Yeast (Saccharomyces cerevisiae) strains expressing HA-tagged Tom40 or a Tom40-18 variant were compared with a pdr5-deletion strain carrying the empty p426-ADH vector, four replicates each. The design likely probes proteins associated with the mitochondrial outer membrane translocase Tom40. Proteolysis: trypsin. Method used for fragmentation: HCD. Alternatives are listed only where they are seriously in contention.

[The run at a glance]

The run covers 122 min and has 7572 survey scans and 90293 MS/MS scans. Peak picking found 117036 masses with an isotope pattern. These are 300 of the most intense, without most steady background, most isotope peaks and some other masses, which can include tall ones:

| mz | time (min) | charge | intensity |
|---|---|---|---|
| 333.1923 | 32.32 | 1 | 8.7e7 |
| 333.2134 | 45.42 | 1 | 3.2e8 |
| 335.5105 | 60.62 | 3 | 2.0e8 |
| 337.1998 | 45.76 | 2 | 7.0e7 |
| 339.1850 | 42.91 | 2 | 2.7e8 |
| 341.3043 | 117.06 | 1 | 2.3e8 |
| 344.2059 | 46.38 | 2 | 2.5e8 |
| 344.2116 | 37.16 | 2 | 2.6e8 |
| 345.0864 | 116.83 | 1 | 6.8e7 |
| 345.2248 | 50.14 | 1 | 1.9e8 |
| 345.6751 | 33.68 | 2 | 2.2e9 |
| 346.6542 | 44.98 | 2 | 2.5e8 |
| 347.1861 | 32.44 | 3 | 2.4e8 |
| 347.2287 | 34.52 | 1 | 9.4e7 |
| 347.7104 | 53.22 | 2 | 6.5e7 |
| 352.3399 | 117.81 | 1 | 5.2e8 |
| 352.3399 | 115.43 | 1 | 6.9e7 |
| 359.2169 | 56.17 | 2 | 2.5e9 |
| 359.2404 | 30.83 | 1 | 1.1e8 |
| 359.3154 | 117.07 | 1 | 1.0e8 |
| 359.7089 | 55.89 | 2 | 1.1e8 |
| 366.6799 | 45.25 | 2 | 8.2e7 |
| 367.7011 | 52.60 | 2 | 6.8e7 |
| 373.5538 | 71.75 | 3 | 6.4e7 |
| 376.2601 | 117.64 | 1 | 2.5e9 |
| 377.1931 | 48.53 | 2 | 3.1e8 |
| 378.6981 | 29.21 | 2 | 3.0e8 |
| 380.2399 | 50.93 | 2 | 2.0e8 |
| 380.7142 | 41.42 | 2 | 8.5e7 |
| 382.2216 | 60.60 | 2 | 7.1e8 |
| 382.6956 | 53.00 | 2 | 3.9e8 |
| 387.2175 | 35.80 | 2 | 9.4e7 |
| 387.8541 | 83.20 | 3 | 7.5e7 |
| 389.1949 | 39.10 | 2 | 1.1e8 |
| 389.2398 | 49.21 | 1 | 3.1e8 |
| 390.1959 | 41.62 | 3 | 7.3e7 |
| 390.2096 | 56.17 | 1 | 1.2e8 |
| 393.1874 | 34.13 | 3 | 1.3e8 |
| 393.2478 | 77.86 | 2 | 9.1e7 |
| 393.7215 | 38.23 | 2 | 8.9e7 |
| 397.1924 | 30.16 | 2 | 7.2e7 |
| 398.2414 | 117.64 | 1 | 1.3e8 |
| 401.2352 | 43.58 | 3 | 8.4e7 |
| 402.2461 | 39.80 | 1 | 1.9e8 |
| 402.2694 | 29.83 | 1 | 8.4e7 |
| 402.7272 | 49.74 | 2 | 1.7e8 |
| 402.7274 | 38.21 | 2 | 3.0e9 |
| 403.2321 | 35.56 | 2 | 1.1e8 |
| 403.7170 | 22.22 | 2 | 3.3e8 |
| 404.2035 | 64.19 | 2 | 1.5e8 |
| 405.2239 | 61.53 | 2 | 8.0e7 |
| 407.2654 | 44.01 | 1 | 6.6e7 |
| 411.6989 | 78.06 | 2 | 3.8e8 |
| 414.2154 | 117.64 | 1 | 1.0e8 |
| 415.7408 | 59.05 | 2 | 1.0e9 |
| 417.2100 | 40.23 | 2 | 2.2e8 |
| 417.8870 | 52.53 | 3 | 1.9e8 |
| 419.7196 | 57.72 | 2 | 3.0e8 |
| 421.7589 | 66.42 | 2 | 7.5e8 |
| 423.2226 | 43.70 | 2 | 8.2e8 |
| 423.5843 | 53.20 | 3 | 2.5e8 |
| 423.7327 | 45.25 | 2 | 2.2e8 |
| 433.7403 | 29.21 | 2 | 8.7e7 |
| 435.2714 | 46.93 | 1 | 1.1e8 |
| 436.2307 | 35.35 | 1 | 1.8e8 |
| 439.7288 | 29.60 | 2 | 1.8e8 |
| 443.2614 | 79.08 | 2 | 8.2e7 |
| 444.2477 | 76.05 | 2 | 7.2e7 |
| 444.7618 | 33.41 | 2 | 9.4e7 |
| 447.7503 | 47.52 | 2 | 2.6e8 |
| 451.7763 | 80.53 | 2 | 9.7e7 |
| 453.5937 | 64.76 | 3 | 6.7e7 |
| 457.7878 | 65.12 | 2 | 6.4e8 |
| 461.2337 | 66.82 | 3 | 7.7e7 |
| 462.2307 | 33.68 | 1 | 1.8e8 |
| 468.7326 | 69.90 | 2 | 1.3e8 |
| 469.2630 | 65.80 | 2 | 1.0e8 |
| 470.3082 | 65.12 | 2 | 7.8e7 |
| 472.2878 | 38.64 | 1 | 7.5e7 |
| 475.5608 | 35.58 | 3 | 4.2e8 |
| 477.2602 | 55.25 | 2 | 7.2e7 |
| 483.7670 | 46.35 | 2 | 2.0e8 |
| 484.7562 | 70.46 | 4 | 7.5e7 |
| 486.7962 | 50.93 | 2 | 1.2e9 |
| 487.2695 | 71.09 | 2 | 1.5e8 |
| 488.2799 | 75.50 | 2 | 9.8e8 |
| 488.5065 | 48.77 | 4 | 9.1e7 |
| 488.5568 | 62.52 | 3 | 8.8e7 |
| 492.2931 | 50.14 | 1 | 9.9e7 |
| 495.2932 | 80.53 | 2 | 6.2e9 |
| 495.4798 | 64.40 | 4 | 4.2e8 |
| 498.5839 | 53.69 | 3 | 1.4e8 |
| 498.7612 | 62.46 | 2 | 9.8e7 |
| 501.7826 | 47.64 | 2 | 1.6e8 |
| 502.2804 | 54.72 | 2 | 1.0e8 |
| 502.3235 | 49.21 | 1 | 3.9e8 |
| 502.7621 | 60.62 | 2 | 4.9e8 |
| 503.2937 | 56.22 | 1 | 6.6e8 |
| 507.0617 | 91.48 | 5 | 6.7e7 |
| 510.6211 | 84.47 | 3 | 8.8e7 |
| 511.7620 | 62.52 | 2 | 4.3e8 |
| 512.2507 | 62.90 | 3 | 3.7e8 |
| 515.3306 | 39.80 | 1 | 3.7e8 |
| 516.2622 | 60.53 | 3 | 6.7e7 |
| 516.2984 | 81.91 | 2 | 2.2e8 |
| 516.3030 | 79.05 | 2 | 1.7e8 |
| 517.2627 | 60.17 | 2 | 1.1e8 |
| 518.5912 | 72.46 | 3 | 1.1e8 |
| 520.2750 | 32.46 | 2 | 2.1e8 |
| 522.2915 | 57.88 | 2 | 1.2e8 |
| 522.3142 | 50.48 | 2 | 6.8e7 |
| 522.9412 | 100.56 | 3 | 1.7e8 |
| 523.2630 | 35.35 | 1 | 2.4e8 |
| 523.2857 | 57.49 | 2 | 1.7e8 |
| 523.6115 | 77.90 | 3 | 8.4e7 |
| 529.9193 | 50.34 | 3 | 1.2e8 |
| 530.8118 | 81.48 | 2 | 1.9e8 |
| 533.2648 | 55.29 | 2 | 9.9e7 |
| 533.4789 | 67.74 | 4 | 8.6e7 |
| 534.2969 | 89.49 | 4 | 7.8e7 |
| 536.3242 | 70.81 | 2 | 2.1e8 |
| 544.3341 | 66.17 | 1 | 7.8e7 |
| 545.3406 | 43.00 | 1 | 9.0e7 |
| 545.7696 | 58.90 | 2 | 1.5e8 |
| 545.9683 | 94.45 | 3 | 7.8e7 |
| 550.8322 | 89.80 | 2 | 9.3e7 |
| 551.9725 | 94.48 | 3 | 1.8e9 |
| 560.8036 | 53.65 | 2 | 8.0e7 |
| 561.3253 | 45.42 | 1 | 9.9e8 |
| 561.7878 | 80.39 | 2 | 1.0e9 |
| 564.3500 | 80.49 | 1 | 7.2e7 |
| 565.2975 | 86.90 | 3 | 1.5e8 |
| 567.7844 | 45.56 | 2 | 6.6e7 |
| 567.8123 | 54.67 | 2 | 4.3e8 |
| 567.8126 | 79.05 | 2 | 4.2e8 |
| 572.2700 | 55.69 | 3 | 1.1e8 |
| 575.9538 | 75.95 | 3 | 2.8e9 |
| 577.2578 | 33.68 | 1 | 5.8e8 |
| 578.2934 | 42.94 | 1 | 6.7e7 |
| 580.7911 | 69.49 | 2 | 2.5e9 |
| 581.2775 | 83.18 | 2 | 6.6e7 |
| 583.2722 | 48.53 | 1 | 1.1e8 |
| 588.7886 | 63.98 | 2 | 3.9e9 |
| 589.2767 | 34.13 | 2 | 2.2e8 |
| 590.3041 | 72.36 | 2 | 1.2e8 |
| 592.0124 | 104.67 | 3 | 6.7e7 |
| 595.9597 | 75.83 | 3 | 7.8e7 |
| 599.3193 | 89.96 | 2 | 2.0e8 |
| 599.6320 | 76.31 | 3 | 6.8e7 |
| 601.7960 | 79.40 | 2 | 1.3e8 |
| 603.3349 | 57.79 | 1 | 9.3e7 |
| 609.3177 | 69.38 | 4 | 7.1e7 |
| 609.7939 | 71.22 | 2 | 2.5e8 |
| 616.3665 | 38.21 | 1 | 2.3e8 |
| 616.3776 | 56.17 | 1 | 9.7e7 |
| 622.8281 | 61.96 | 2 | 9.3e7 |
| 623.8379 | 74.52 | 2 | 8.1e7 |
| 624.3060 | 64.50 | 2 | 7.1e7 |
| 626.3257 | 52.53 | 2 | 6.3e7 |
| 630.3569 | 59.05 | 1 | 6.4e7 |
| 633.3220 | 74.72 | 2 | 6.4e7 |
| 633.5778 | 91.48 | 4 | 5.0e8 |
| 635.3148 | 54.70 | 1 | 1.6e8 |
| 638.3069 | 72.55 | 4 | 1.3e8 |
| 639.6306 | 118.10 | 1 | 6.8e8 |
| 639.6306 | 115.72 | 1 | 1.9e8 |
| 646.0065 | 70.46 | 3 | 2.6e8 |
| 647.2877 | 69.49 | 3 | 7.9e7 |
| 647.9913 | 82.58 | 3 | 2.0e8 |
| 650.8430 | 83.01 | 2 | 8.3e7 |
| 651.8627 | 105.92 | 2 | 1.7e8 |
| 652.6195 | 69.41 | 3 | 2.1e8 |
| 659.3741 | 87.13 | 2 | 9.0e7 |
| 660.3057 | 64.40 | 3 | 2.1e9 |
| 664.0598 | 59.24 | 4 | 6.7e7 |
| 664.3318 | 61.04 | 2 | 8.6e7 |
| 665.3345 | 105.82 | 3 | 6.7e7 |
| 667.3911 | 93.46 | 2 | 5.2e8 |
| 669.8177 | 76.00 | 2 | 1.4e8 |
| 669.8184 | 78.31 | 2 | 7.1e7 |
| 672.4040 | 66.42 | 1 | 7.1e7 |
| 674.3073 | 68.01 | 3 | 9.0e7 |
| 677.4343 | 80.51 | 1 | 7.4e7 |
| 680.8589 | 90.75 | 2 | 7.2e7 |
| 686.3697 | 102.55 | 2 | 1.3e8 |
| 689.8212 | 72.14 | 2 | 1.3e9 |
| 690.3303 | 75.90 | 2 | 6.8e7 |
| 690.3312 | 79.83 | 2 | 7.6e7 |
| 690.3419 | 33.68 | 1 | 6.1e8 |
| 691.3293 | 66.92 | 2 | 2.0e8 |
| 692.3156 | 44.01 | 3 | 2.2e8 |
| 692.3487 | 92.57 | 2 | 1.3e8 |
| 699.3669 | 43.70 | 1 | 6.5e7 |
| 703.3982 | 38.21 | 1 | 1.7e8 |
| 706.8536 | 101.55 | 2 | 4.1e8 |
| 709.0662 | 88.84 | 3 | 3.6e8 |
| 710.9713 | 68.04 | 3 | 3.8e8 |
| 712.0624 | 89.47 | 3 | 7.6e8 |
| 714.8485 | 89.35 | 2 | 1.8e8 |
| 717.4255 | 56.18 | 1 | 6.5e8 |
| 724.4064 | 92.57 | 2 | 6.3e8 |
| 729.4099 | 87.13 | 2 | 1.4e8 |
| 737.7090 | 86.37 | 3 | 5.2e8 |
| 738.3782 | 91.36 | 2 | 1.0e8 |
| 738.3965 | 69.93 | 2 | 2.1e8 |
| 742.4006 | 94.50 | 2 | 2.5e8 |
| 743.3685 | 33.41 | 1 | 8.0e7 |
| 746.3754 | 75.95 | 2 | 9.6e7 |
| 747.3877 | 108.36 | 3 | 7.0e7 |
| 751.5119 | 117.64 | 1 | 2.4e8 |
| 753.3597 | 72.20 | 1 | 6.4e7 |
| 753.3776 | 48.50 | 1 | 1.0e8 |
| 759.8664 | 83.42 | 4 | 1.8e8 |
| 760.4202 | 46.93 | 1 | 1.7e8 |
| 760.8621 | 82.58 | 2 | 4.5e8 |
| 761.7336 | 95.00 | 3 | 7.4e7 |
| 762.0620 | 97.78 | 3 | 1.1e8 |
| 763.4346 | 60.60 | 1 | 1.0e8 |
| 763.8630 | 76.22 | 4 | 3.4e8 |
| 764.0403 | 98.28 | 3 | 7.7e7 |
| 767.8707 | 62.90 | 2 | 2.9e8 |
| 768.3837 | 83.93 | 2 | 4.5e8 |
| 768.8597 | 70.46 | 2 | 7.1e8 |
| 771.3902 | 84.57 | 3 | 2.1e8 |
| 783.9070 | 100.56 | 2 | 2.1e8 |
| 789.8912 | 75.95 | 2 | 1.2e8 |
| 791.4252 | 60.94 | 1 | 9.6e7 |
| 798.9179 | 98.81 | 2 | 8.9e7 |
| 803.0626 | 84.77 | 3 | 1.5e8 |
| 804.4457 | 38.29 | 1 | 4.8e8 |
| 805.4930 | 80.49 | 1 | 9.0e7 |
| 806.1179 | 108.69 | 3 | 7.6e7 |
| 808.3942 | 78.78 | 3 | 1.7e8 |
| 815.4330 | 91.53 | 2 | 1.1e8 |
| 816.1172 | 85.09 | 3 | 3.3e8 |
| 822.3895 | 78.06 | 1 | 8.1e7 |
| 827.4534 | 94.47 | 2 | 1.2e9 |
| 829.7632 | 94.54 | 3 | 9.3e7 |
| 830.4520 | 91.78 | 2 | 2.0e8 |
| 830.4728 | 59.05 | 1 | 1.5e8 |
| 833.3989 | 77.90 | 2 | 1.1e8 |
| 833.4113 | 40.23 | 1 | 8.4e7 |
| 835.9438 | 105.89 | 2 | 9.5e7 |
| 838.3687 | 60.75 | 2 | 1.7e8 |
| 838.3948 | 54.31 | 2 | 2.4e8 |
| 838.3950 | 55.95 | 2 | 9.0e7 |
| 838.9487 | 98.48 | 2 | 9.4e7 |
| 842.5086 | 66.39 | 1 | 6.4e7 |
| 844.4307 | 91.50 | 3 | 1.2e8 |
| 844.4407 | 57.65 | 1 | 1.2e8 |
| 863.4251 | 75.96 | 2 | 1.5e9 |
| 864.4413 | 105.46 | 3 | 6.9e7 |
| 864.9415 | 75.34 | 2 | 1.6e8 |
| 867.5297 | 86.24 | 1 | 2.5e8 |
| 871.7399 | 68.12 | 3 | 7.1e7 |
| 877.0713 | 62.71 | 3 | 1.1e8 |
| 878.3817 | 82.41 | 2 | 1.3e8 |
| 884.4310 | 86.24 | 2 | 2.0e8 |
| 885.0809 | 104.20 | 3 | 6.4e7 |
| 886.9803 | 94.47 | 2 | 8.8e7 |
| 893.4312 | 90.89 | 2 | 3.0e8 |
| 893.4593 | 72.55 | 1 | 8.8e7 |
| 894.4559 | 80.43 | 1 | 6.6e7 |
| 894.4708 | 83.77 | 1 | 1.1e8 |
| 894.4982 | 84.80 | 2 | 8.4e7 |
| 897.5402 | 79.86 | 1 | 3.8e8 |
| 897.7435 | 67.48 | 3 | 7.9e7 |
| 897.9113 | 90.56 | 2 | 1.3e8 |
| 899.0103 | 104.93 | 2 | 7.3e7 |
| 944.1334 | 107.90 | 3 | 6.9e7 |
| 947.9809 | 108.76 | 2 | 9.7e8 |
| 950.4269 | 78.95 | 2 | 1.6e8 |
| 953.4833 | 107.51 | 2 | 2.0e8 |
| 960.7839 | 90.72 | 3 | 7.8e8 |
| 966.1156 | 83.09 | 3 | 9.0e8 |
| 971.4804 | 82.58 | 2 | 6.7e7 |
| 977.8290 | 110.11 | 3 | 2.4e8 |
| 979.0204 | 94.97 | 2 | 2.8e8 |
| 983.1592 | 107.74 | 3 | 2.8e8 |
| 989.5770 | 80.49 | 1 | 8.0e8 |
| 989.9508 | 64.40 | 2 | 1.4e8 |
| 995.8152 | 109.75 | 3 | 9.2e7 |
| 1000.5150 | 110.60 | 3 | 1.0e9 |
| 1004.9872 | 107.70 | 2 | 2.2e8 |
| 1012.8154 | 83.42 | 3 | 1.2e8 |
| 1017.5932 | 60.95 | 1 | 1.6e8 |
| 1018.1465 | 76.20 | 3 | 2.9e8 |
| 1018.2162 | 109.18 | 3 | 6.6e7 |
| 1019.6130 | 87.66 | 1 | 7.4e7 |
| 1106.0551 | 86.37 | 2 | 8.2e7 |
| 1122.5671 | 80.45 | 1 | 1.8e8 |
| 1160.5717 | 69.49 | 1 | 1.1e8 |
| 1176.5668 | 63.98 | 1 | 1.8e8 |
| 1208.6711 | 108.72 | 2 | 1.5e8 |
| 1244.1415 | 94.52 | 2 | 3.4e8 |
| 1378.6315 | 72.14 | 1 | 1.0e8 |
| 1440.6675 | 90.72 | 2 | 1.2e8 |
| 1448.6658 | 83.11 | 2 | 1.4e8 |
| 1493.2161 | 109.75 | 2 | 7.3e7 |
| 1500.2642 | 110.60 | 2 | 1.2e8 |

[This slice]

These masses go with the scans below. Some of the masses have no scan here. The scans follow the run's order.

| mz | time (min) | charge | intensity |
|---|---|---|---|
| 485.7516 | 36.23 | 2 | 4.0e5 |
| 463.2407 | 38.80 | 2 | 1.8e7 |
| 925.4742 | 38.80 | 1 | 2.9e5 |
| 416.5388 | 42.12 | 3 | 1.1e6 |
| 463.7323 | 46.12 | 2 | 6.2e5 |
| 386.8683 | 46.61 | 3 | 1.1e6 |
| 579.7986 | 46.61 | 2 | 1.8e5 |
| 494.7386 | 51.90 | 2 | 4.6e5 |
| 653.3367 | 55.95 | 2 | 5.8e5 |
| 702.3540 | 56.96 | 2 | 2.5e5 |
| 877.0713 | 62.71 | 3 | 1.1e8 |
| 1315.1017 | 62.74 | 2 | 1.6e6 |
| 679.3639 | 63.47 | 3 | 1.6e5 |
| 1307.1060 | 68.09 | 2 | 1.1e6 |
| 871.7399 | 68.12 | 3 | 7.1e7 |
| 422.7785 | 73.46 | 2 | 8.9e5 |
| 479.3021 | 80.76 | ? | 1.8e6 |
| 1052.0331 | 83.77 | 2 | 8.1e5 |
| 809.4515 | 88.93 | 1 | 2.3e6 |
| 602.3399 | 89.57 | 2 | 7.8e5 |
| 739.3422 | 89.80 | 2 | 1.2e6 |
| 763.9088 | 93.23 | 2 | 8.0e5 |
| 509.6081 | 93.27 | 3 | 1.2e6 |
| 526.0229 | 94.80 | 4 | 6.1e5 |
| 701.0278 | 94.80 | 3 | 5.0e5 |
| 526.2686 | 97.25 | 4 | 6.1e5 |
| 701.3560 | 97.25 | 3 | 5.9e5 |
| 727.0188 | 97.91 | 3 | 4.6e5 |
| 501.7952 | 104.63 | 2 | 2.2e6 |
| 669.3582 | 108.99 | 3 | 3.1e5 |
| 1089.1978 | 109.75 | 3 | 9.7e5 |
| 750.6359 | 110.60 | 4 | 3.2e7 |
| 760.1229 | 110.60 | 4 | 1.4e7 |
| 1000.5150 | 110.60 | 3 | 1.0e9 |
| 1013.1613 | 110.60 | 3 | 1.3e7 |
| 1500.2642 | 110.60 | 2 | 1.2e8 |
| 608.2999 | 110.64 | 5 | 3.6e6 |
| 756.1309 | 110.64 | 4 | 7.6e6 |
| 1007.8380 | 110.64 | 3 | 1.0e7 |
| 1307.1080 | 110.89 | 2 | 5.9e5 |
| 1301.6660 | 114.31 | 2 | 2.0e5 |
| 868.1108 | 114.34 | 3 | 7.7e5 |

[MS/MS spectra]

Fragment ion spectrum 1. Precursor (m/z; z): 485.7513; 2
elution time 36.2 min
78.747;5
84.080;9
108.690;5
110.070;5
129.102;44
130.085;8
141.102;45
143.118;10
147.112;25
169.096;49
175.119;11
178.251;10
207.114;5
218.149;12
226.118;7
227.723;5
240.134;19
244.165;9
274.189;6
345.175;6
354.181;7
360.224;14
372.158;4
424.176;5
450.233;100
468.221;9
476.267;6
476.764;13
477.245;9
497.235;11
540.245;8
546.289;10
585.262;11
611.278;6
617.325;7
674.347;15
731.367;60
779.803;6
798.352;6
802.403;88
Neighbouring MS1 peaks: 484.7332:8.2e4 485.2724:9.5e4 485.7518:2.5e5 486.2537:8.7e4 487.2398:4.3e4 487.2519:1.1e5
Assigned peaks: 450.233 y11 2+, 802.403 y10, 731.367 y9, 169.096 b2, 141.102 a2, 129.102 y1-H2O, 147.112 y1, 240.134 b3, 674.347 y8, 360.224 y4, 218.149 y2, 546.289 y6, 84.080 Imm-K-NH3, 130.085 y1-NH3, 226.118 int PAG, 617.325 y7, 354.181 b5, 611.278 b8
Matches:
1. APAGGAADAAAK - 99%

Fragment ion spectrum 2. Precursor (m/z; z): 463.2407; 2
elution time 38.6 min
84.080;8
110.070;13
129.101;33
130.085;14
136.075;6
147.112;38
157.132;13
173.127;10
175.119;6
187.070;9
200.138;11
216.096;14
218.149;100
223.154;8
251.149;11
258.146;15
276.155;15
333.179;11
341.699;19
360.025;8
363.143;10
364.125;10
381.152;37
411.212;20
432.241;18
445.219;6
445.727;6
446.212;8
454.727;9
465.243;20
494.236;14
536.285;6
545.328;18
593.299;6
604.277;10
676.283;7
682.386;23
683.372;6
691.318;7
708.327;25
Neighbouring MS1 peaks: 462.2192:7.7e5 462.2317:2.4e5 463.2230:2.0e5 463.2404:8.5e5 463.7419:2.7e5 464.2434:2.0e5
Assigned peaks: 218.149 y2, 147.112 y1, 381.152 b3, 129.101 y1-H2O, 708.327 b6, 682.386 y6, 465.243 int HIVD, 341.699 y6 2+, 432.241 y4, 545.328 y5, 130.085 y1-NH3, 494.236 b4, 216.096 a2, 110.070 Imm-H, 200.138 y2-H2O, 333.179 y3, 251.149 int HI, 364.125 b3-NH3, 363.143 b3-H2O, 454.727 prec-NH3 2+, 187.070 int DA, 223.154 int HI-CO, 84.080 Imm-K-NH3, 691.318 b6-NH3, 593.299 b5
Matches:
1. NEHIVDAK - 99%

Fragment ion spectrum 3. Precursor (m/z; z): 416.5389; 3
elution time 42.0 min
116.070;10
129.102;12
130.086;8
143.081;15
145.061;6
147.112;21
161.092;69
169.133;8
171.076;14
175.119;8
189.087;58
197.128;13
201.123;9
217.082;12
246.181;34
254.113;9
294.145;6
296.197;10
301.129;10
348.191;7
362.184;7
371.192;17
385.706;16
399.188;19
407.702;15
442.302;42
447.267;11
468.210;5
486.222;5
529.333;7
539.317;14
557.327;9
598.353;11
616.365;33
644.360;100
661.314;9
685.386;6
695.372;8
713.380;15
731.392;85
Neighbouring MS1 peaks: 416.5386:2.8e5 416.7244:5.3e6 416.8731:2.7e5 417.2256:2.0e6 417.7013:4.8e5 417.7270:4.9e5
Assigned peaks: 147.112 y1, 129.102 y1-H2O, 447.267 y4, 301.129 b2, 130.086 y1-NH3, 362.184 y9 3+
Matches:
1. YHIEEEGSRK - 90%

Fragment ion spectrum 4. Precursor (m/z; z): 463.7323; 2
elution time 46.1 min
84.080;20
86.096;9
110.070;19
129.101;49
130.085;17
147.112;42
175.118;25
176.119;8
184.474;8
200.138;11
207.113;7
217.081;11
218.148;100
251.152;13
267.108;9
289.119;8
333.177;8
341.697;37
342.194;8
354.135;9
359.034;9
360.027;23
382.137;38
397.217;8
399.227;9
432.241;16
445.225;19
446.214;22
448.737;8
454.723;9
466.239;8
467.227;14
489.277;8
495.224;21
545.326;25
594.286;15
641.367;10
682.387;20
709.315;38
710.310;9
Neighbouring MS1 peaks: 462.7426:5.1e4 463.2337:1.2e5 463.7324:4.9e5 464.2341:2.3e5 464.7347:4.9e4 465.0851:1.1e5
Against scan 2, this peptide measures about 0.98 Da heavier. The peaks in common include that scan's y1, y2, y3, y4, y5, y6 and y6 2+. Moved by the same mass: scan 2's b3 to 382.137, b4 to 495.224, b5 to 594.286, b6 to 709.315.
Assigned peaks: 218.148 y2, 129.101 y1-H2O, 147.112 y1, 382.137 b3, 709.315 b6, 341.697 y6 2+, 545.326 y5, 495.224 b4, 84.080 Imm-K-NH3, 682.387 y6, 110.070 Imm-H, 130.085 y1-NH3, 432.241 y4, 594.286 b5, 467.227 a4, 251.152 int HI, 200.138 y2-H2O, 217.081 a2, 454.723 prec-H2O 2+, 354.135 a3, 267.108 int EH, 86.096 Imm-L/I, 397.217 y7-H2O 2+, 333.177 y3
Matches:
1. N(+0.98)EHIVDAK - 98%

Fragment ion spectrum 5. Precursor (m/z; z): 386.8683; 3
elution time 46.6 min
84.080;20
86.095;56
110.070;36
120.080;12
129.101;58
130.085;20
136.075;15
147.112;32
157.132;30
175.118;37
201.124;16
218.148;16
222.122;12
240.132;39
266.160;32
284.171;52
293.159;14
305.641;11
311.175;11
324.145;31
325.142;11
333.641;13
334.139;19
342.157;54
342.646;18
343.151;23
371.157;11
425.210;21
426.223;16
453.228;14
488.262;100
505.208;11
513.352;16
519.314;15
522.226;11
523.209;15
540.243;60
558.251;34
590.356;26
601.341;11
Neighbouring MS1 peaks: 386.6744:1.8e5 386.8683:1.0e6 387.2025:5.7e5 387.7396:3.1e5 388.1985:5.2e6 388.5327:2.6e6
Assigned peaks: 488.262 y4, 540.243 b5-H2O, 129.101 y1-H2O, 86.095 Imm-L/I, 342.157 int GFH, 284.171 y2, 240.132 b2-H2O, 110.070 Imm-H, 558.251 b5, 266.160 y2-H2O, 147.112 y1, 425.210 b4-H2O, 130.085 y1-NH3, 84.080 Imm-K-NH3, 120.080 Imm-F, 601.341 y5, 311.175 b3-H2O
Matches:
1. EKANDIGFHK - 90%

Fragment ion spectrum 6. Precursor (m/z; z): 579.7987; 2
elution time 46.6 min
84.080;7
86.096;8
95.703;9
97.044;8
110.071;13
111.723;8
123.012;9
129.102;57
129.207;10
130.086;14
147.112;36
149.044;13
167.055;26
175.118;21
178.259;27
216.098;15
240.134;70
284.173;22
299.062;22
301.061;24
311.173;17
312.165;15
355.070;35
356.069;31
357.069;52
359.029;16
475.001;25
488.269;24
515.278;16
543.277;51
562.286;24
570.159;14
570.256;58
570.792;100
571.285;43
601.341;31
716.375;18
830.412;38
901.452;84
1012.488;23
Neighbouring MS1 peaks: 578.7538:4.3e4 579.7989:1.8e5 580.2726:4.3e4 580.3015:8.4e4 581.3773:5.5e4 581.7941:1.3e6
Same neutral mass as scan 5, in a different charge state and at about the same time. Recurring here: scan 5's y1, y2, y4 and y5.
Assigned peaks: 570.792 prec-H2O 2+, 901.452 y8, 240.134 b2-H2O, 129.102 y1-H2O, 571.285 prec-NH3 2+, 830.412 y7, 147.112 y1, 601.341 y5, 488.269 y4, 1012.488 b9, 284.173 y2, 716.375 y6, 311.173 b3-H2O, 515.278 y9 2+, 130.086 y1-NH3, 110.071 Imm-H, 86.096 Imm-L/I, 84.080 Imm-K-NH3
Matches:
1. EKANDIGFHK - 99%

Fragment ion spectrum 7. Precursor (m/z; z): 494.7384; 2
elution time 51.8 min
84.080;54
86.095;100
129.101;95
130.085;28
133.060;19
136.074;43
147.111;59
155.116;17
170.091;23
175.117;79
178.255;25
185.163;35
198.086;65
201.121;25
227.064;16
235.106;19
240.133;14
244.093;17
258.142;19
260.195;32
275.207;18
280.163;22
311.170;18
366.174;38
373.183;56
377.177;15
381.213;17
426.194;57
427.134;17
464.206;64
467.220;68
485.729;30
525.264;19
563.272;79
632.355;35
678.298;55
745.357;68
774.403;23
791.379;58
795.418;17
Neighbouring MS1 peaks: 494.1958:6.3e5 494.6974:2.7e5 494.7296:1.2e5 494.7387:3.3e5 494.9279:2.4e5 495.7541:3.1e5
Assigned peaks: 86.095 Imm-L/I, 563.272 y5, 175.117 y1, 198.086 b2, 464.206 y4, 791.379 y7, 426.194 b4, 678.298 y6, 485.729 prec-H2O 2+, 170.091 a2, 525.264 b5, 311.170 b3, 377.177 y3
Matches:
1. QS(-18.01)LDVSSDR - 85%
2. something else - 15%

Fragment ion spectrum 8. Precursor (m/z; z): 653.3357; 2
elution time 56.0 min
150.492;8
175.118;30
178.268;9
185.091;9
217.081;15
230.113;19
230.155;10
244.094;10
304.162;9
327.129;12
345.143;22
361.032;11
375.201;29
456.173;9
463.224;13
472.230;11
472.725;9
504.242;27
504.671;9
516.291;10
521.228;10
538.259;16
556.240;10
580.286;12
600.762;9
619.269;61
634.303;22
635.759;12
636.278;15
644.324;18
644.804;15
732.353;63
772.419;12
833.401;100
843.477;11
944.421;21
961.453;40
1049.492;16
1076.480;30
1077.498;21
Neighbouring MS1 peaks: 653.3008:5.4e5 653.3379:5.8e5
Assigned peaks: 833.401 y7, 175.118 y1, 375.201 y3, 504.242 y4, 644.324 prec-H2O 2+, 217.081 b2, 304.162 y2
Matches:
1. TDKKSIEEAER - 99%

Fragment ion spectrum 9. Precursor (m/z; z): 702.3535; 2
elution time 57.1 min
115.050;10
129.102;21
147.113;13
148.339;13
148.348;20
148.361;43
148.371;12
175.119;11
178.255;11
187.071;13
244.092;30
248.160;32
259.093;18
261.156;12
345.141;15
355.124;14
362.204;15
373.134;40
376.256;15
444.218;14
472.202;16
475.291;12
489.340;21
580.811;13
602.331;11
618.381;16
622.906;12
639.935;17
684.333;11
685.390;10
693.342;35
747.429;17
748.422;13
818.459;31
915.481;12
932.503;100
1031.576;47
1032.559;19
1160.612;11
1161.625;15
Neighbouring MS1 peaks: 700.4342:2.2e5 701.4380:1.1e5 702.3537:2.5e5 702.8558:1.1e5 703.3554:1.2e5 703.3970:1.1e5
Assigned peaks: 932.503 y8, 1031.576 y9, 373.134 b4, 693.342 prec-H2O 2+, 248.160 y2, 818.459 y7, 244.092 b3, 489.340 y4, 129.102 y1-H2O, 259.093 int EE, 747.429 y6, 472.202 b5, 618.381 y5, 376.256 y3, 1161.625 y10 iso1, 345.141 a4, 355.124 b4-H2O, 147.113 y1, 580.811 y10 2+, 187.071 int GE, 915.481 y8-NH3, 1160.612 y10, 115.050 b2
Matches:
1. GGEEVNAEELKTK - 99%

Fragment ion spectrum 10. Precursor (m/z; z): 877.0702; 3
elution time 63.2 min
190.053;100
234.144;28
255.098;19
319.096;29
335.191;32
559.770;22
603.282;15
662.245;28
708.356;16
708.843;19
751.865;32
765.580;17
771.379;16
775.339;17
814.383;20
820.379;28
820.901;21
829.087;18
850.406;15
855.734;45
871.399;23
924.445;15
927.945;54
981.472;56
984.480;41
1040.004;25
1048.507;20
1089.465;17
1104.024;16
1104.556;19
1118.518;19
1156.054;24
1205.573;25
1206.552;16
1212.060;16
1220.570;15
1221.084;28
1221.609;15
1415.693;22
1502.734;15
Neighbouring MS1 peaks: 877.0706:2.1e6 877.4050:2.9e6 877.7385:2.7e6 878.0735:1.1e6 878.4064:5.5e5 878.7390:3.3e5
Assigned peaks: 190.053 b1, 981.472 y10, 927.945 y18 2+, 855.734 prec-CH4SO 3+, 984.480 y19 2+, 751.865 y15 2+, 335.191 y3, 319.096 b2, 234.144 y2, 662.245 b5, 820.379 y8-NH3, 1040.004 y20-NH3 2+, 1205.573 y12, 1156.054 y22 2+, 871.399 prec-NH3 3+, 1415.693 y14, 559.770 y11 2+, 1048.507 y20 2+, 1118.518 y11, 255.098 b2-CH4SO, 775.339 b6, 1089.465 b20-H2O 2+, 708.356 y14 2+, 1104.024 y21-NH3 2+, 1212.060 y23-NH3 2+, 1220.570 y23 2+, 924.445 y9, 1502.734 y15, 603.282 y12 2+
Matches:
1. [+42.0106]-M[+15.9949]ESQQLSQHSPISHGSAC[+71.0371]ASVTSK - 90%

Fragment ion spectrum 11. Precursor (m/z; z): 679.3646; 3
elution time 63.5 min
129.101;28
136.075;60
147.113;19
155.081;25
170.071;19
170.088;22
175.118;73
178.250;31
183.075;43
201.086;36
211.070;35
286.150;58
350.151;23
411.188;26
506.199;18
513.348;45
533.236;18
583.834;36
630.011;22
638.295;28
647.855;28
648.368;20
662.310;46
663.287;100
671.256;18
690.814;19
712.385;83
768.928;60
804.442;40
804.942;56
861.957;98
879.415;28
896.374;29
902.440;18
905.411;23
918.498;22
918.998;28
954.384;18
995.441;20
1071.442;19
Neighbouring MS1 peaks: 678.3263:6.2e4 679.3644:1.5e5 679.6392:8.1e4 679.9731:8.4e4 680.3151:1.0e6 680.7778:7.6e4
Assigned peaks: 861.957 y15 2+, 712.385 y12 2+, 175.118 y1, 768.928 y13 2+, 804.942 y14 2+ iso1, 513.348 y4, 183.075 b2-H2O, 804.442 y14 2+, 583.834 y10 2+, 201.086 b2, 918.998 y16 2+ iso1, 647.855 y11 2+, 411.188 b4-H2O, 918.498 y16 2+
Matches:
1. EAIDAIEQPSRPTDKPLR - 99%

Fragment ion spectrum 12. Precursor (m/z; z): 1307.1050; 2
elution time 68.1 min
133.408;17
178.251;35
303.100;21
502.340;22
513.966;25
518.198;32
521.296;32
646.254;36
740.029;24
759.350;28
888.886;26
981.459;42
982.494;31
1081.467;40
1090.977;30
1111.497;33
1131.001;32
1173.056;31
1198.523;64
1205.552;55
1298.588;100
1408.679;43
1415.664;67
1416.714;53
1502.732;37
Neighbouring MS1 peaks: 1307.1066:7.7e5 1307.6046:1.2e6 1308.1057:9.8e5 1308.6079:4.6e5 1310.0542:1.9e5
Against scan 10, the neutral mass is about 15.99 Da lighter. Shared peaks include scan 10's y10, y12 and y15. Moved by the same mass: scan 10's b2 to 303.100, b5 to 646.254.
Assigned peaks: 1298.588 prec-NH3 2+, 1198.523 b10, 1205.552 y12, 1408.679 b12, 981.459 y10, 1081.467 b20-H2O 2+, 1502.732 y15, 646.254 b5, 1111.497 b9, 521.296 y5, 1131.001 b21-H2O 2+, 518.198 b4, 888.886 b16 2+, 303.100 b2
Matches:
1. [+42.0106]-MESQQLSQHSPISHGSAC[+71.0371]ASVTSK - 90%

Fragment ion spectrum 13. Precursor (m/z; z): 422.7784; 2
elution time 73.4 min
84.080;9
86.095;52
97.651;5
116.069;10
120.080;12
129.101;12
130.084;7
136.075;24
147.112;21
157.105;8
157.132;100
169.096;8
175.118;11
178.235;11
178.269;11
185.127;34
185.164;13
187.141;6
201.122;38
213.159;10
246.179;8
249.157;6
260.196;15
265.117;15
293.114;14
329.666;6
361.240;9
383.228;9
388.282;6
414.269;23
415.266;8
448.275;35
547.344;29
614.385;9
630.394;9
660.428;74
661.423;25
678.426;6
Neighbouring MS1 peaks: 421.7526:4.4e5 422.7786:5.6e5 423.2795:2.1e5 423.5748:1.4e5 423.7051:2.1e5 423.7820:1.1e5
Assigned peaks: 157.132 a2, 660.428 y6, 86.095 Imm-L/I, 448.275 y4, 185.127 b2, 547.344 y5, 414.269 prec-NH3 2+, 147.112 y1, 260.196 y2, 185.164 int LV-CO, 129.101 y1-H2O, 213.159 int LV, 84.080 Imm-K-NH3, 361.240 y3, 130.084 y1-NH3
Matches:
1. AILVSTLK - 99%

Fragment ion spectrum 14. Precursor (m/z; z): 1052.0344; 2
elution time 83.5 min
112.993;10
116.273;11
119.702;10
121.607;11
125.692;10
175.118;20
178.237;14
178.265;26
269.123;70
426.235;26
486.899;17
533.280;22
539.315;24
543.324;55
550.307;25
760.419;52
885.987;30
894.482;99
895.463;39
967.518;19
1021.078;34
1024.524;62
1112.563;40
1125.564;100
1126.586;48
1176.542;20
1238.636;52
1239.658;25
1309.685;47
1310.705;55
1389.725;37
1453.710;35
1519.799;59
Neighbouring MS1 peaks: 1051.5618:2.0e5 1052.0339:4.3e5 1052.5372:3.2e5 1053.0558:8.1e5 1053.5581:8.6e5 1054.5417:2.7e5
Assigned peaks: 1125.564 y11, 894.482 y18 2+, 269.123 int PGN, 1024.524 y10, 1519.799 y15, 543.324 y5, 1238.636 y12, 760.419 y15 2+, 1309.685 y13, 175.118 y1
Matches:
1. WEPGNPIAITGAHTDSPALR - 90%

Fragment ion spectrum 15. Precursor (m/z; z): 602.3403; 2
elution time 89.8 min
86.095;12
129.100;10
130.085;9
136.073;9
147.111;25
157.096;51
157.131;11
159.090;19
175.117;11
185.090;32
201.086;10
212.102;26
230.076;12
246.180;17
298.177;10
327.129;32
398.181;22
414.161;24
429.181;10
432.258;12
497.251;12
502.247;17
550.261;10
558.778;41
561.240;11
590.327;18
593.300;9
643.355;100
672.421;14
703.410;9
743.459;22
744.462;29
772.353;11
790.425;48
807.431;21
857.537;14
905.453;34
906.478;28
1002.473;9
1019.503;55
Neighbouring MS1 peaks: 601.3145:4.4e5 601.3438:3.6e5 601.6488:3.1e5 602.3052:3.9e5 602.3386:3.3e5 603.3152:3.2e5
Assigned peaks: 157.096 a2, 790.425 y6-NH3, 185.090 b2, 807.431 y6, 86.095 Imm-L/I, 175.117 y1, 298.177 b3, 136.073 Imm-Y
Matches:
1. SPLVDLYIQR - 90%

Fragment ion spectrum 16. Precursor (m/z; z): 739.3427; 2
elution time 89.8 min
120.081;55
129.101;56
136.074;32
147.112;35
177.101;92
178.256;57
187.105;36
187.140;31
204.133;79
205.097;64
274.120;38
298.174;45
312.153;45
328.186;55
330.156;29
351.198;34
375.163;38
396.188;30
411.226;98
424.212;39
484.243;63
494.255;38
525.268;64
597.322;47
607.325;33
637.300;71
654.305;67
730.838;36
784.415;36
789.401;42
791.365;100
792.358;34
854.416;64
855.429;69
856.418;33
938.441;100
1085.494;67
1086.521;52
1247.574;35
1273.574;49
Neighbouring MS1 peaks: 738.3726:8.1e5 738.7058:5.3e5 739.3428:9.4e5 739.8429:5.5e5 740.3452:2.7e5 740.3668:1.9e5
Assigned peaks: 938.441 y8, 791.365 y7, 177.101 a2, 204.133 y2, 637.300 y11 2+, 1085.494 y9, 654.305 y6, 205.097 b2, 525.268 y5, 129.101 y1-H2O, 120.081 Imm-F, 1273.574 y11, 424.212 y4, 375.163 b4-H2O, 274.120 b3-H2O, 187.105 y2-NH3, 730.838 prec-NH3 2+, 147.112 y1, 136.074 Imm-Y, 396.188 y7 2+
Matches:
1. GFSTFFHETGYGK - 99%

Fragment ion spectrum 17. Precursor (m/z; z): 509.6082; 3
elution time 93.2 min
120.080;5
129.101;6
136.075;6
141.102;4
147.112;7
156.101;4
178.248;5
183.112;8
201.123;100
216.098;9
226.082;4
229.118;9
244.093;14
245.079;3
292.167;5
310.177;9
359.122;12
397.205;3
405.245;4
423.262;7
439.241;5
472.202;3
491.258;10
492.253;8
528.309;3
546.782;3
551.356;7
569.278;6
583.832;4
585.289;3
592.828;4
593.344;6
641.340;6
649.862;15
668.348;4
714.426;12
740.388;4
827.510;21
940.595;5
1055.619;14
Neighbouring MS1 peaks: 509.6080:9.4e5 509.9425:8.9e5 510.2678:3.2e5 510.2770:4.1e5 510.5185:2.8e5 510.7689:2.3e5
Assigned peaks: 201.123 a2, 827.510 y6, 649.862 y10 2+, 1055.619 y8, 244.093 int NE, 359.122 int NED, 714.426 y5, 310.177 y2, 229.118 b2, 216.098 int NE-CO, 147.112 y1, 551.356 y4, 423.262 y3, 136.075 Imm-Y, 129.101 y1-H2O, 641.340 y10-NH3 2+, 940.595 y7, 292.167 y2-H2O, 226.082 int NE-H2O, 592.828 y9 2+, 583.832 y9-H2O 2+, 528.309 y8 2+, 472.202 b4, 245.079 int ED
Matches:
1. DINEDILYKIYK - 99%

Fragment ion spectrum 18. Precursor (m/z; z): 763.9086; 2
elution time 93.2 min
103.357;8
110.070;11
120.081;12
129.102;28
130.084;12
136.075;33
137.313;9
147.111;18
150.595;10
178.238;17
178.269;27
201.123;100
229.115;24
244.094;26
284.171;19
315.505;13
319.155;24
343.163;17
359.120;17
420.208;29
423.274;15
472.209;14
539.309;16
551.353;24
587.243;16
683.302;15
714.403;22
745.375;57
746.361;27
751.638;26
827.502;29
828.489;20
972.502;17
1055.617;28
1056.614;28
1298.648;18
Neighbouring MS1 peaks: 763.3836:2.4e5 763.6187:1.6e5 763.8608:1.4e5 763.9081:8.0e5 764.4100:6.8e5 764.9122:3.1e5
The same neutral mass as scan 17, at another charge and at about the same time. Recurring here: scan 17's b2, b4, y1, y4, y6 and y8.
Assigned peaks: 201.123 a2, 136.075 Imm-Y, 827.502 y6, 1056.614 y8 iso1, 129.102 y1-H2O, 1055.617 y8, 551.353 y4, 229.115 b2, 147.111 y1, 359.120 int NED, 343.163 b3, 472.209 b4, 130.084 y1-NH3
Matches:
1. DINEDILYKIYK - 99%

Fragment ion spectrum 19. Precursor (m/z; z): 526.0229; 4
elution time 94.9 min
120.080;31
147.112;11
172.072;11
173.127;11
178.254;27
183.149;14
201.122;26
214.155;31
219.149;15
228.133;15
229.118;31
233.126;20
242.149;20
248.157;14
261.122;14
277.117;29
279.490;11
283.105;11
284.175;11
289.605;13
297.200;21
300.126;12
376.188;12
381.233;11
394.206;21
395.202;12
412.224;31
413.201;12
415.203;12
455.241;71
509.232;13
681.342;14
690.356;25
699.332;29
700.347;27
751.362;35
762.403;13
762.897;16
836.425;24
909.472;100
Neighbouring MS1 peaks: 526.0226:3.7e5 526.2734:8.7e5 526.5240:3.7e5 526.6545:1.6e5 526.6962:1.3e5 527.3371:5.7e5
Assigned peaks: 909.472 y7, 455.241 y7 2+, 229.118 int VE, 120.080 Imm-F, 699.332 y5, 277.117 int EF, 700.347 b7-H2O, 201.122 int TV, 836.425 y14-NH3 2+, 228.133 b2, 762.403 y13-H2O 2+, 395.202 b4-H2O, 300.126 int NGQ, 376.188 int VEF, 147.112 y1, 173.127 int TV-CO, 284.175 y2, 172.072 int NG
Matches:
1. INGQFGTVEFVPIHFMHK - 90%

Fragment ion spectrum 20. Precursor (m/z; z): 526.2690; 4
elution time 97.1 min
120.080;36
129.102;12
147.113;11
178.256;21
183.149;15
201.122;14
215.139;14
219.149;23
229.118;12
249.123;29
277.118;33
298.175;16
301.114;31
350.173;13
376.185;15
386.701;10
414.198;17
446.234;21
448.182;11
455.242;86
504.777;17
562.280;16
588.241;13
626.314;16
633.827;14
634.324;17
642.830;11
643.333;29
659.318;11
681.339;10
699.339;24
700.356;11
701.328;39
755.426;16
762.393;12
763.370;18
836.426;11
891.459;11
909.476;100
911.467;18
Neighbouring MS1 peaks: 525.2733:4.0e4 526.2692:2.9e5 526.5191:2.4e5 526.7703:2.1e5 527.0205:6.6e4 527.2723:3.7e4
Relative to scan 19, the neutral mass is about 0.98 Da heavier. Recurring here: scan 19's y1, y5, y7 and y7 2+. Shifted by that mass: that scan's b2 to 229.118.
Assigned peaks: 909.476 y7, 455.242 y7 2+, 701.328 b7-H2O, 120.080 Imm-F, 277.118 int EF, 301.114 int N(+0.98)GQ, 249.123 int EF-CO, 699.339 y5, 763.370 int PIHFMH, 504.777 y8 2+, 414.198 b4, 634.324 y10-NH3 2+, 626.314 int PIHFM, 562.280 y4, 376.185 int VEF, 633.827 y10-H2O 2+, 201.122 a2, 350.173 y5 2+, 129.102 y1-H2O, 229.118 b2, 836.426 y14-NH3 2+, 147.113 y1, 642.830 y10 2+, 448.182 int N(+0.98)GQF
Matches:
1. IN(+0.98)GQFGTVEFVPIHFMHK - 90%

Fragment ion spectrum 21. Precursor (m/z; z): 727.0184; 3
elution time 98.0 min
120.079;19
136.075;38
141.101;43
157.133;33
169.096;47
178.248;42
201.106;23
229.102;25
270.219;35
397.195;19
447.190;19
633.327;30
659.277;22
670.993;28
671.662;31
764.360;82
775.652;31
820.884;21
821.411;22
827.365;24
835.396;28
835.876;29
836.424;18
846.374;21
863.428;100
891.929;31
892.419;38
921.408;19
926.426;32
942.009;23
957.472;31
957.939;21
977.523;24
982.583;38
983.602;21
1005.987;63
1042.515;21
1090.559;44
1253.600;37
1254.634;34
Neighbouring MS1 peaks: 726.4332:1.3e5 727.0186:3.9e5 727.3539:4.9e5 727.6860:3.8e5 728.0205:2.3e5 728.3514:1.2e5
Assigned peaks: 863.428 y7, 764.360 y6, 1005.987 y17 2+, 169.096 b2, 1090.559 y9, 141.101 a2, 136.075 Imm-Y, 1253.600 y10, 926.426 b9, 891.929 y15 2+, 957.472 y16 2+, 633.327 y5, 835.396 y14 2+, 670.993 y17 3+, 229.102 int PM, 827.365 b8, 201.106 int PM-CO, 659.277 int PMISDD, 397.195 b4, 447.190 int MISD
Matches:
1. PAPMISDDVYNIVMENKDK - 99%

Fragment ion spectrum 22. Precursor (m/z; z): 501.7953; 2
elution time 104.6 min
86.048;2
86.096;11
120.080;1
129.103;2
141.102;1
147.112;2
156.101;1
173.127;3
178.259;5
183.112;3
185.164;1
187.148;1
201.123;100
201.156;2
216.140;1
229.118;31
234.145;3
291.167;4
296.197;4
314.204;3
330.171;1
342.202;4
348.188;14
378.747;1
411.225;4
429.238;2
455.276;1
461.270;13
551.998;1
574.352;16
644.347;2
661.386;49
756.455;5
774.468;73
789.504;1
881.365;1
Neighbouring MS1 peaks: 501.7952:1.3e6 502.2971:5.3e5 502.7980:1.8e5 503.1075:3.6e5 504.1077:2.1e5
Assigned peaks: 201.123 a2, 774.468 y8, 661.386 y7, 229.118 b2, 574.352 y6, 348.188 y4, 461.270 y5, 86.096 Imm-L/I, 756.455 y8-H2O, 411.225 b4-H2O, 291.167 y3, 342.202 b3, 234.145 y2, 314.204 a3, 429.238 b4, 129.103 y1-H2O, 147.112 y1, 330.171 y4-H2O
Matches:
1. DILSLLGGSK - 99%

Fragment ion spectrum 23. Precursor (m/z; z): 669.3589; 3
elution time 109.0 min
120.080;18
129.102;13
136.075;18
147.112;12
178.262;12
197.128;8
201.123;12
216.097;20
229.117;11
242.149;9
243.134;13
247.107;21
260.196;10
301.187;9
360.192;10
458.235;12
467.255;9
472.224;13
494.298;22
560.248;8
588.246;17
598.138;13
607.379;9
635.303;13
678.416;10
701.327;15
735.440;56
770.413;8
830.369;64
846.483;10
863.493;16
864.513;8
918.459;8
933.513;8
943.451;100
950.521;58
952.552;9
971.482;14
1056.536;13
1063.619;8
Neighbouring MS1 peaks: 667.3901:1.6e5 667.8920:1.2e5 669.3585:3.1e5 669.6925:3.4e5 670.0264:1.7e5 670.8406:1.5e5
Assigned peaks: 943.451 b8, 830.369 b7, 950.521 y9, 735.440 y7, 494.298 y4, 216.097 int SQ, 120.080 Imm-F, 136.075 Imm-Y, 588.246 b5, 863.493 y8, 701.327 b6, 129.102 y1-H2O, 1056.536 b9, 243.134 int IE, 472.224 b8 2+, 201.123 int IS, 147.112 y1, 678.416 y6, 260.196 y2, 846.483 y8-NH3, 607.379 y5, 467.255 y9-NH3 2+, 242.149 int GAL, 1063.619 y10, 560.248 a5, 933.513 y9-NH3
Matches:
1. SYEHAIELISQGALSFLK - 99%

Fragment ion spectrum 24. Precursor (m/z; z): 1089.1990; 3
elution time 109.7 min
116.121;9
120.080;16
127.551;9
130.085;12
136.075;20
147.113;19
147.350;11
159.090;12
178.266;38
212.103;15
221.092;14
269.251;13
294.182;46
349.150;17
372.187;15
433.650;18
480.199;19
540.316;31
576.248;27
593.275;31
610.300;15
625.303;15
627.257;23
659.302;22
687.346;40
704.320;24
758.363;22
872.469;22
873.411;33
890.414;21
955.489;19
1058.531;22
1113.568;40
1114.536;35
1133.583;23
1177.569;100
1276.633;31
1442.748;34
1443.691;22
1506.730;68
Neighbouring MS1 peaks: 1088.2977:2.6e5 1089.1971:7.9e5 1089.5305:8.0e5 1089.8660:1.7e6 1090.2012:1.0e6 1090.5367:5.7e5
Assigned peaks: 1177.569 y10, 1506.730 y13, 294.182 y2, 1113.568 y10-CH4SO, 1276.633 y11, 540.316 y4, 872.469 y7, 890.414 b7, 136.075 Imm-Y, 147.113 y1, 349.150 b3, 120.080 Imm-F, 212.103 int PN, 221.092 b2, 130.085 y1-NH3, 159.090 Imm-W
Matches:
1. GYQQNLWLFGPNNNITEVGTM(+15.99)NAFFVFK - 90%

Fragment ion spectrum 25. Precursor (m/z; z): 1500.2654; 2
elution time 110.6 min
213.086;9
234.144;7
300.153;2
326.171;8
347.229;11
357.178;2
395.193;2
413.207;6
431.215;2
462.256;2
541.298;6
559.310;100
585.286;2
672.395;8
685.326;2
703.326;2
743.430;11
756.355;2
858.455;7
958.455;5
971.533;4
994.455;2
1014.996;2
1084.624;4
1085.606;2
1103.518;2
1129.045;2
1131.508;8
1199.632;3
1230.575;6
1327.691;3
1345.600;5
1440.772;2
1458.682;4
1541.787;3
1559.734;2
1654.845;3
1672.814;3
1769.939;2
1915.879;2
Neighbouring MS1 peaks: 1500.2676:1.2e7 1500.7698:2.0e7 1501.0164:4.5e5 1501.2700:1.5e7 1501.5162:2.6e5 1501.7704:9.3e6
Assigned peaks: 559.310 y5, 743.430 y7, 347.229 y3, 213.086 int PD, 672.395 y6, 1131.508 b11, 326.171 int IPD, 234.144 y2, 858.455 y8, 541.298 y5-H2O, 1230.575 b12, 1345.600 b13, 958.455 b18 2+, 1084.624 y10, 1458.682 b14, 971.533 y9, 1327.691 y12, 1672.814 b16, 462.256 y4, 1559.734 b15, 300.153 b3, 1129.045 b21 2+, 1915.879 b18, 357.178 int IQD, 994.455 b10, 703.326 b7, 1769.939 y16, 1440.772 y13, 1014.996 b19 2+, 756.355 b8-H2O
Matches:
1. AIDSSQTAGYHVDLTIQDLLDAIPDISK - 99%

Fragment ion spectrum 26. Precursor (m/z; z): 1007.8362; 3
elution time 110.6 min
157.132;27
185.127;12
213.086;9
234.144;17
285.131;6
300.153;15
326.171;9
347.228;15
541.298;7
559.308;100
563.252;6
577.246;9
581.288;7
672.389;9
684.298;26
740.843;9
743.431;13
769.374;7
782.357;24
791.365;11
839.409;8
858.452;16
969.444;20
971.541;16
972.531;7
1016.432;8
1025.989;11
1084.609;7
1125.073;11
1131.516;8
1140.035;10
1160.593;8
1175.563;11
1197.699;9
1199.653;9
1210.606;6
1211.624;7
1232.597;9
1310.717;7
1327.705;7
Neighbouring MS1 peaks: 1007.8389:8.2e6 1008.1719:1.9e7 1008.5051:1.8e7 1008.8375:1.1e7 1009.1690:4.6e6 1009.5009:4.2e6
Assigned peaks: none
Matches: no confident match

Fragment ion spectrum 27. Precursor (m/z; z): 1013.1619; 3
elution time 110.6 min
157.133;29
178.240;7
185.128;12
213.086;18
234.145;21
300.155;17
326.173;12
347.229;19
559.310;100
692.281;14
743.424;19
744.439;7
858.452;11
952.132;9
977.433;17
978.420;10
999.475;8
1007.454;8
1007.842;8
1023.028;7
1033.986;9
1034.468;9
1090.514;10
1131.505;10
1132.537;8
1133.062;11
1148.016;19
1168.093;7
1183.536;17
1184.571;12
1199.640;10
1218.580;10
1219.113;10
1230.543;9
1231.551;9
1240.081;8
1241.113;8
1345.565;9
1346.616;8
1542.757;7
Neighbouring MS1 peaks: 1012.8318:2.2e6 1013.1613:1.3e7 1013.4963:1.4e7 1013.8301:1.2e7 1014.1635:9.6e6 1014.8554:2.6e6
Relative to scan 25, the neutral mass is about 37.95 Da heavier. The peaks in common include that scan's b3, b11, y2, y3, y5, y7 and y8. Shifted by that mass, divided by the ion's charge: scan 25's b18 2+ to 977.433, b19 2+ to 1033.986, b21 2+ to 1148.016.
Assigned peaks: 559.310 y5, 157.133 a2, 234.145 y2, 743.424 y7, 1148.016 b21 2+, 347.229 y3, 213.086 int PD, 1183.536 b22 2+, 977.433 b18 2+, 300.155 b3, 692.281 b13 2+, 185.128 b2, 326.173 int IPD, 858.452 y8, 1131.505 b11, 1218.580 y22 2+, 1090.514 b20 2+, 1199.640 y11, 1231.551 b23-NH3 2+, 1033.986 b19 2+, 1240.081 b23 2+, 1168.093 y21 2+
Matches:
1. AIDSSQTAGYHVDLTIQDLLDAIPDISK and a calcium ion in place of two protons (+37.947 Da), position not fixed by the fragments - 90%

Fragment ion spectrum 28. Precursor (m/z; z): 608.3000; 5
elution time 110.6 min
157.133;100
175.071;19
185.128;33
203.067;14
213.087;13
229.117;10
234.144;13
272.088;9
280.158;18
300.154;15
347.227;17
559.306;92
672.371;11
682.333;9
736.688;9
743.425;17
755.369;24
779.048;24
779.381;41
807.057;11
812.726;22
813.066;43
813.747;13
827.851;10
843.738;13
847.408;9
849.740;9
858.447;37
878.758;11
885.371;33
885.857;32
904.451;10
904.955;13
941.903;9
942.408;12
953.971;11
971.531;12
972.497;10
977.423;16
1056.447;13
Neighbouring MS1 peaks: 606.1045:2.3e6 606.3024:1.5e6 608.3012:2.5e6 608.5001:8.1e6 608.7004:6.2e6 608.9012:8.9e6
Same neutral mass as scan 27, in a different charge state and at about the same time. A modification may sit on another residue here, which would move the fragments between the two sites. Recurring here: scan 27's b2, b3, b18 2+, y2, y3, y5, y7 and y8.
Assigned peaks: 157.133 a2, 559.306 y5, 813.066 y22 3+ iso1, 779.381 y21 3+ iso1, 858.447 y8, 185.128 b2, 779.048 y21 3+, 755.369 y20 3+, 812.726 y22 3+, 175.071 int SS, 280.158 y5 2+, 743.425 y7, 347.227 y3, 977.423 b18 2+, 300.154 b3, 203.067 int DS, 234.144 y2, 904.955 y16 2+ iso1, 213.087 int PD, 971.531 y9, 953.971 y17 2+, 904.451 y16 2+, 229.117 int ID
Matches:
1. AIDSSQTAGYHVDLTIQDLLDAIPDISK + a calcium ion in place of two protons (+37.947 Da) (site open) - 90%

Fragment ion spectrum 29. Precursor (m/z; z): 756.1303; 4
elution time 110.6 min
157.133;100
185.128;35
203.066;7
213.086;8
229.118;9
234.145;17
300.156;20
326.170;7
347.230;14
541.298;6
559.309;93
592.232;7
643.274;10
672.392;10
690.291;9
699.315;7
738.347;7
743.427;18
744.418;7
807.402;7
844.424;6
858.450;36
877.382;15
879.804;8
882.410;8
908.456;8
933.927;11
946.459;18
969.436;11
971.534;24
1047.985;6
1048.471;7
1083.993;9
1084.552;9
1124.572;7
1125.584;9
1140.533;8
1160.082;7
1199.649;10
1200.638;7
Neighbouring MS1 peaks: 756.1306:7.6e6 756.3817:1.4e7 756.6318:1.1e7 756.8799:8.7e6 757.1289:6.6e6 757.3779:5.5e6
Relative to scan 25, the neutral mass is about 21.98 Da heavier. Recurring here: that scan's b3, y2, y3, y5, y6, y7, y8 and y9. Shifted by that mass, divided by the ion's charge: scan 25's b18 2+ to 969.436.
Assigned peaks: 157.133 a2, 559.309 y5, 858.450 y8, 185.128 b2, 971.534 y9, 300.156 b3, 743.427 y7, 946.459 y26 3+, 234.145 y2, 347.230 y3, 969.436 b18 2+, 672.392 y6, 1199.649 y11, 229.118 int ID, 213.086 int PD, 326.170 int IPD, 1124.572 y20 2+, 203.066 int DS, 1160.082 y21 2+, 807.402 y22 3+, 541.298 y5-H2O
Matches:
1. AIDSSQTAGYHVDLTIQDLLDAIPDISK with a sodium ion in place of a proton (+21.982 Da); the site is not settled - 90%

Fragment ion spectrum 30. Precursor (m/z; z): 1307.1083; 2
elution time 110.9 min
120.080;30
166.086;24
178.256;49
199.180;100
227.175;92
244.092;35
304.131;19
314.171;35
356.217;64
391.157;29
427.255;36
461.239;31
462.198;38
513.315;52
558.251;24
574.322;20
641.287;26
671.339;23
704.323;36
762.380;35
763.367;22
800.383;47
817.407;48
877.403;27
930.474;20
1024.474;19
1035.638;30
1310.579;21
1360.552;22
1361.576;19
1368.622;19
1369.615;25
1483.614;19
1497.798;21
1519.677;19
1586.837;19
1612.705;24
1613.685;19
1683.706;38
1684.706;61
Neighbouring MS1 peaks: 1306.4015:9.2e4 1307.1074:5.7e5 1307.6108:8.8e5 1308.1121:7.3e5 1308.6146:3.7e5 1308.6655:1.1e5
Assigned peaks: 199.180 a2, 227.175 b2, 356.217 b3, 1684.706 y14 iso1, 817.407 b7, 800.383 b7-NH3, 462.198 int EAFN, 1683.706 y14, 427.255 b4, 762.380 y6, 244.092 int NE, 314.171 int IEA, 461.239 int IEAF, 120.080 Imm-F, 391.157 int FNE, 877.403 y7, 166.086 y1, 671.339 b6-NH3, 574.322 b5, 1024.474 y8
Matches:
1. LIEAFNEIAEDSEQFDKFYSAF - 99%

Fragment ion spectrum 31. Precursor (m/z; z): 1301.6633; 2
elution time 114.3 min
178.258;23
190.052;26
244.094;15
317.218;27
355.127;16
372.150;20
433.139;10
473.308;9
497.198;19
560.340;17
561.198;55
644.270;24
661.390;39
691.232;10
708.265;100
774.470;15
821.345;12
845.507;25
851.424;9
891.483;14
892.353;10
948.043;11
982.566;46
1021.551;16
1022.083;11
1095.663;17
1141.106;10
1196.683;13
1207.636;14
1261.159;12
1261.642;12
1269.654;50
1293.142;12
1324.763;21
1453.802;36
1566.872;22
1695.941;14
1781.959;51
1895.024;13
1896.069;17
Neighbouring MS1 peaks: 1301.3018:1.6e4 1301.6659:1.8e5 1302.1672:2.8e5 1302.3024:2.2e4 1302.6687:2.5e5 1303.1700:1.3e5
Assigned peaks: 708.265 b5, 561.198 b4, 1781.959 y17, 1269.654 prec-CH4SO 2+, 982.566 y10, 661.390 y7, 1453.802 y14, 317.218 y3, 190.052 b1, 845.507 y9, 644.270 b5-CH4SO, 1566.872 y15, 1324.763 y13, 372.150 int DQQ, 497.198 b4-CH4SO, 1095.663 y11, 560.340 y6, 1021.551 y19 2+, 774.470 y8, 244.094 int DQ, 891.483 y17 2+, 1895.024 y18, 1196.683 y12, 821.345 b6, 1293.142 prec-NH3 2+, 948.043 y18 2+, 1141.106 y21-NH3 2+, 433.139 b3, 691.232 b5-NH3, 473.308 y5
Matches:
1. (+42.01)-M(+15.99)DQQFLSQLEQTLHAITSGVGLK - 99%

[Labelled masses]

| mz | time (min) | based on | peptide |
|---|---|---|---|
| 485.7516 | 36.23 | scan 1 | APAGGAADAAAK |
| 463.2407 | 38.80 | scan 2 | NEHIVDAK |
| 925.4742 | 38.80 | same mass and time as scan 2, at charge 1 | NEHIVDAK |
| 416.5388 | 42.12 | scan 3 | YHIEEEGSRK |
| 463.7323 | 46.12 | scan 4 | N(+0.98)EHIVDAK |
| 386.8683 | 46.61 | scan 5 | EKANDIGFHK |
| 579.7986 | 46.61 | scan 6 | EKANDIGFHK |
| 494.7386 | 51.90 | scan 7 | QS(-18.01)LDVSSDR |
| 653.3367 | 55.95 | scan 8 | TDKKSIEEAER |
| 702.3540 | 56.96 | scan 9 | GGEEVNAEELKTK |
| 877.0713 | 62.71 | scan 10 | [+42.0106]-M[+15.9949]ESQQLSQHSPISHGSAC[+71.0371]ASVTSK |
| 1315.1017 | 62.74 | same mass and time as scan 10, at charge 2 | [+42.0106]-M[+15.9949]ESQQLSQHSPISHGSAC[+71.0371]ASVTSK |
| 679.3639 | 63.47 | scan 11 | EAIDAIEQPSRPTDKPLR |
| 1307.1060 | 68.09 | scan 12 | [+42.0106]-MESQQLSQHSPISHGSAC[+71.0371]ASVTSK |
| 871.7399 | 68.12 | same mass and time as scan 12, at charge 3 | [+42.0106]-MESQQLSQHSPISHGSAC[+71.0371]ASVTSK |
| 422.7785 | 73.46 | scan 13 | AILVSTLK |
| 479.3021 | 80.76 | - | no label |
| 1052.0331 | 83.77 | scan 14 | WEPGNPIAITGAHTDSPALR |
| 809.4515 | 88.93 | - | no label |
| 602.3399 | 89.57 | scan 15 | SPLVDLYIQR |
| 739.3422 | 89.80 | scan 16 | GFSTFFHETGYGK |
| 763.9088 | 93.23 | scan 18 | DINEDILYKIYK |
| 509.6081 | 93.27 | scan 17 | DINEDILYKIYK |
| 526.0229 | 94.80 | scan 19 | INGQFGTVEFVPIHFMHK |
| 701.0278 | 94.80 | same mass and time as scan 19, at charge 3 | INGQFGTVEFVPIHFMHK |
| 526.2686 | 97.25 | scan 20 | IN(+0.98)GQFGTVEFVPIHFMHK |
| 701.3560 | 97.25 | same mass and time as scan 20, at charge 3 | IN(+0.98)GQFGTVEFVPIHFMHK |
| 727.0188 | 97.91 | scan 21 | PAPMISDDVYNIVMENKDK |
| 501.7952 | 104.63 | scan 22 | DILSLLGGSK |
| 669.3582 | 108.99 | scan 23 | SYEHAIELISQGALSFLK |
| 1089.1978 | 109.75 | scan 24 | GYQQNLWLFGPNNNITEVGTM(+15.99)NAFFVFK |
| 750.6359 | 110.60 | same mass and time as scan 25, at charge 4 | AIDSSQTAGYHVDLTIQDLLDAIPDISK |
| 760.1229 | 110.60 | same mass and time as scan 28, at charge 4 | AIDSSQTAGYHVDLTIQDLLDAIPDISK with a calcium ion in place of two protons (+37.947 Da) (unlocalised) |
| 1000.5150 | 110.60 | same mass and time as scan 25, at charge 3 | AIDSSQTAGYHVDLTIQDLLDAIPDISK |
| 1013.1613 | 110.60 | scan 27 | AIDSSQTAGYHVDLTIQDLLDAIPDISK with a calcium ion in place of two protons (+37.947 Da) (unlocalised) |
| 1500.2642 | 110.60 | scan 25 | AIDSSQTAGYHVDLTIQDLLDAIPDISK |
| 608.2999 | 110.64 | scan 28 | AIDSSQTAGYHVDLTIQDLLDAIPDISK, carrying a calcium ion in place of two protons (+37.947 Da) at an undetermined site |
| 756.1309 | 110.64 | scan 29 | AIDSSQTAGYHVDLTIQDLLDAIPDISK plus a sodium ion in place of a proton (+21.982 Da), site not determined |
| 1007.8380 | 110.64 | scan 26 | no label |
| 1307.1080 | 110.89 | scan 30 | LIEAFNEIAEDSEQFDKFYSAF |
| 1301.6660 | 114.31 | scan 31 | (+42.01)-M(+15.99)DQQFLSQLEQTLHAITSGVGLK |
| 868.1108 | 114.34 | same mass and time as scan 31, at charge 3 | (+42.01)-M(+15.99)DQQFLSQLEQTLHAITSGVGLK |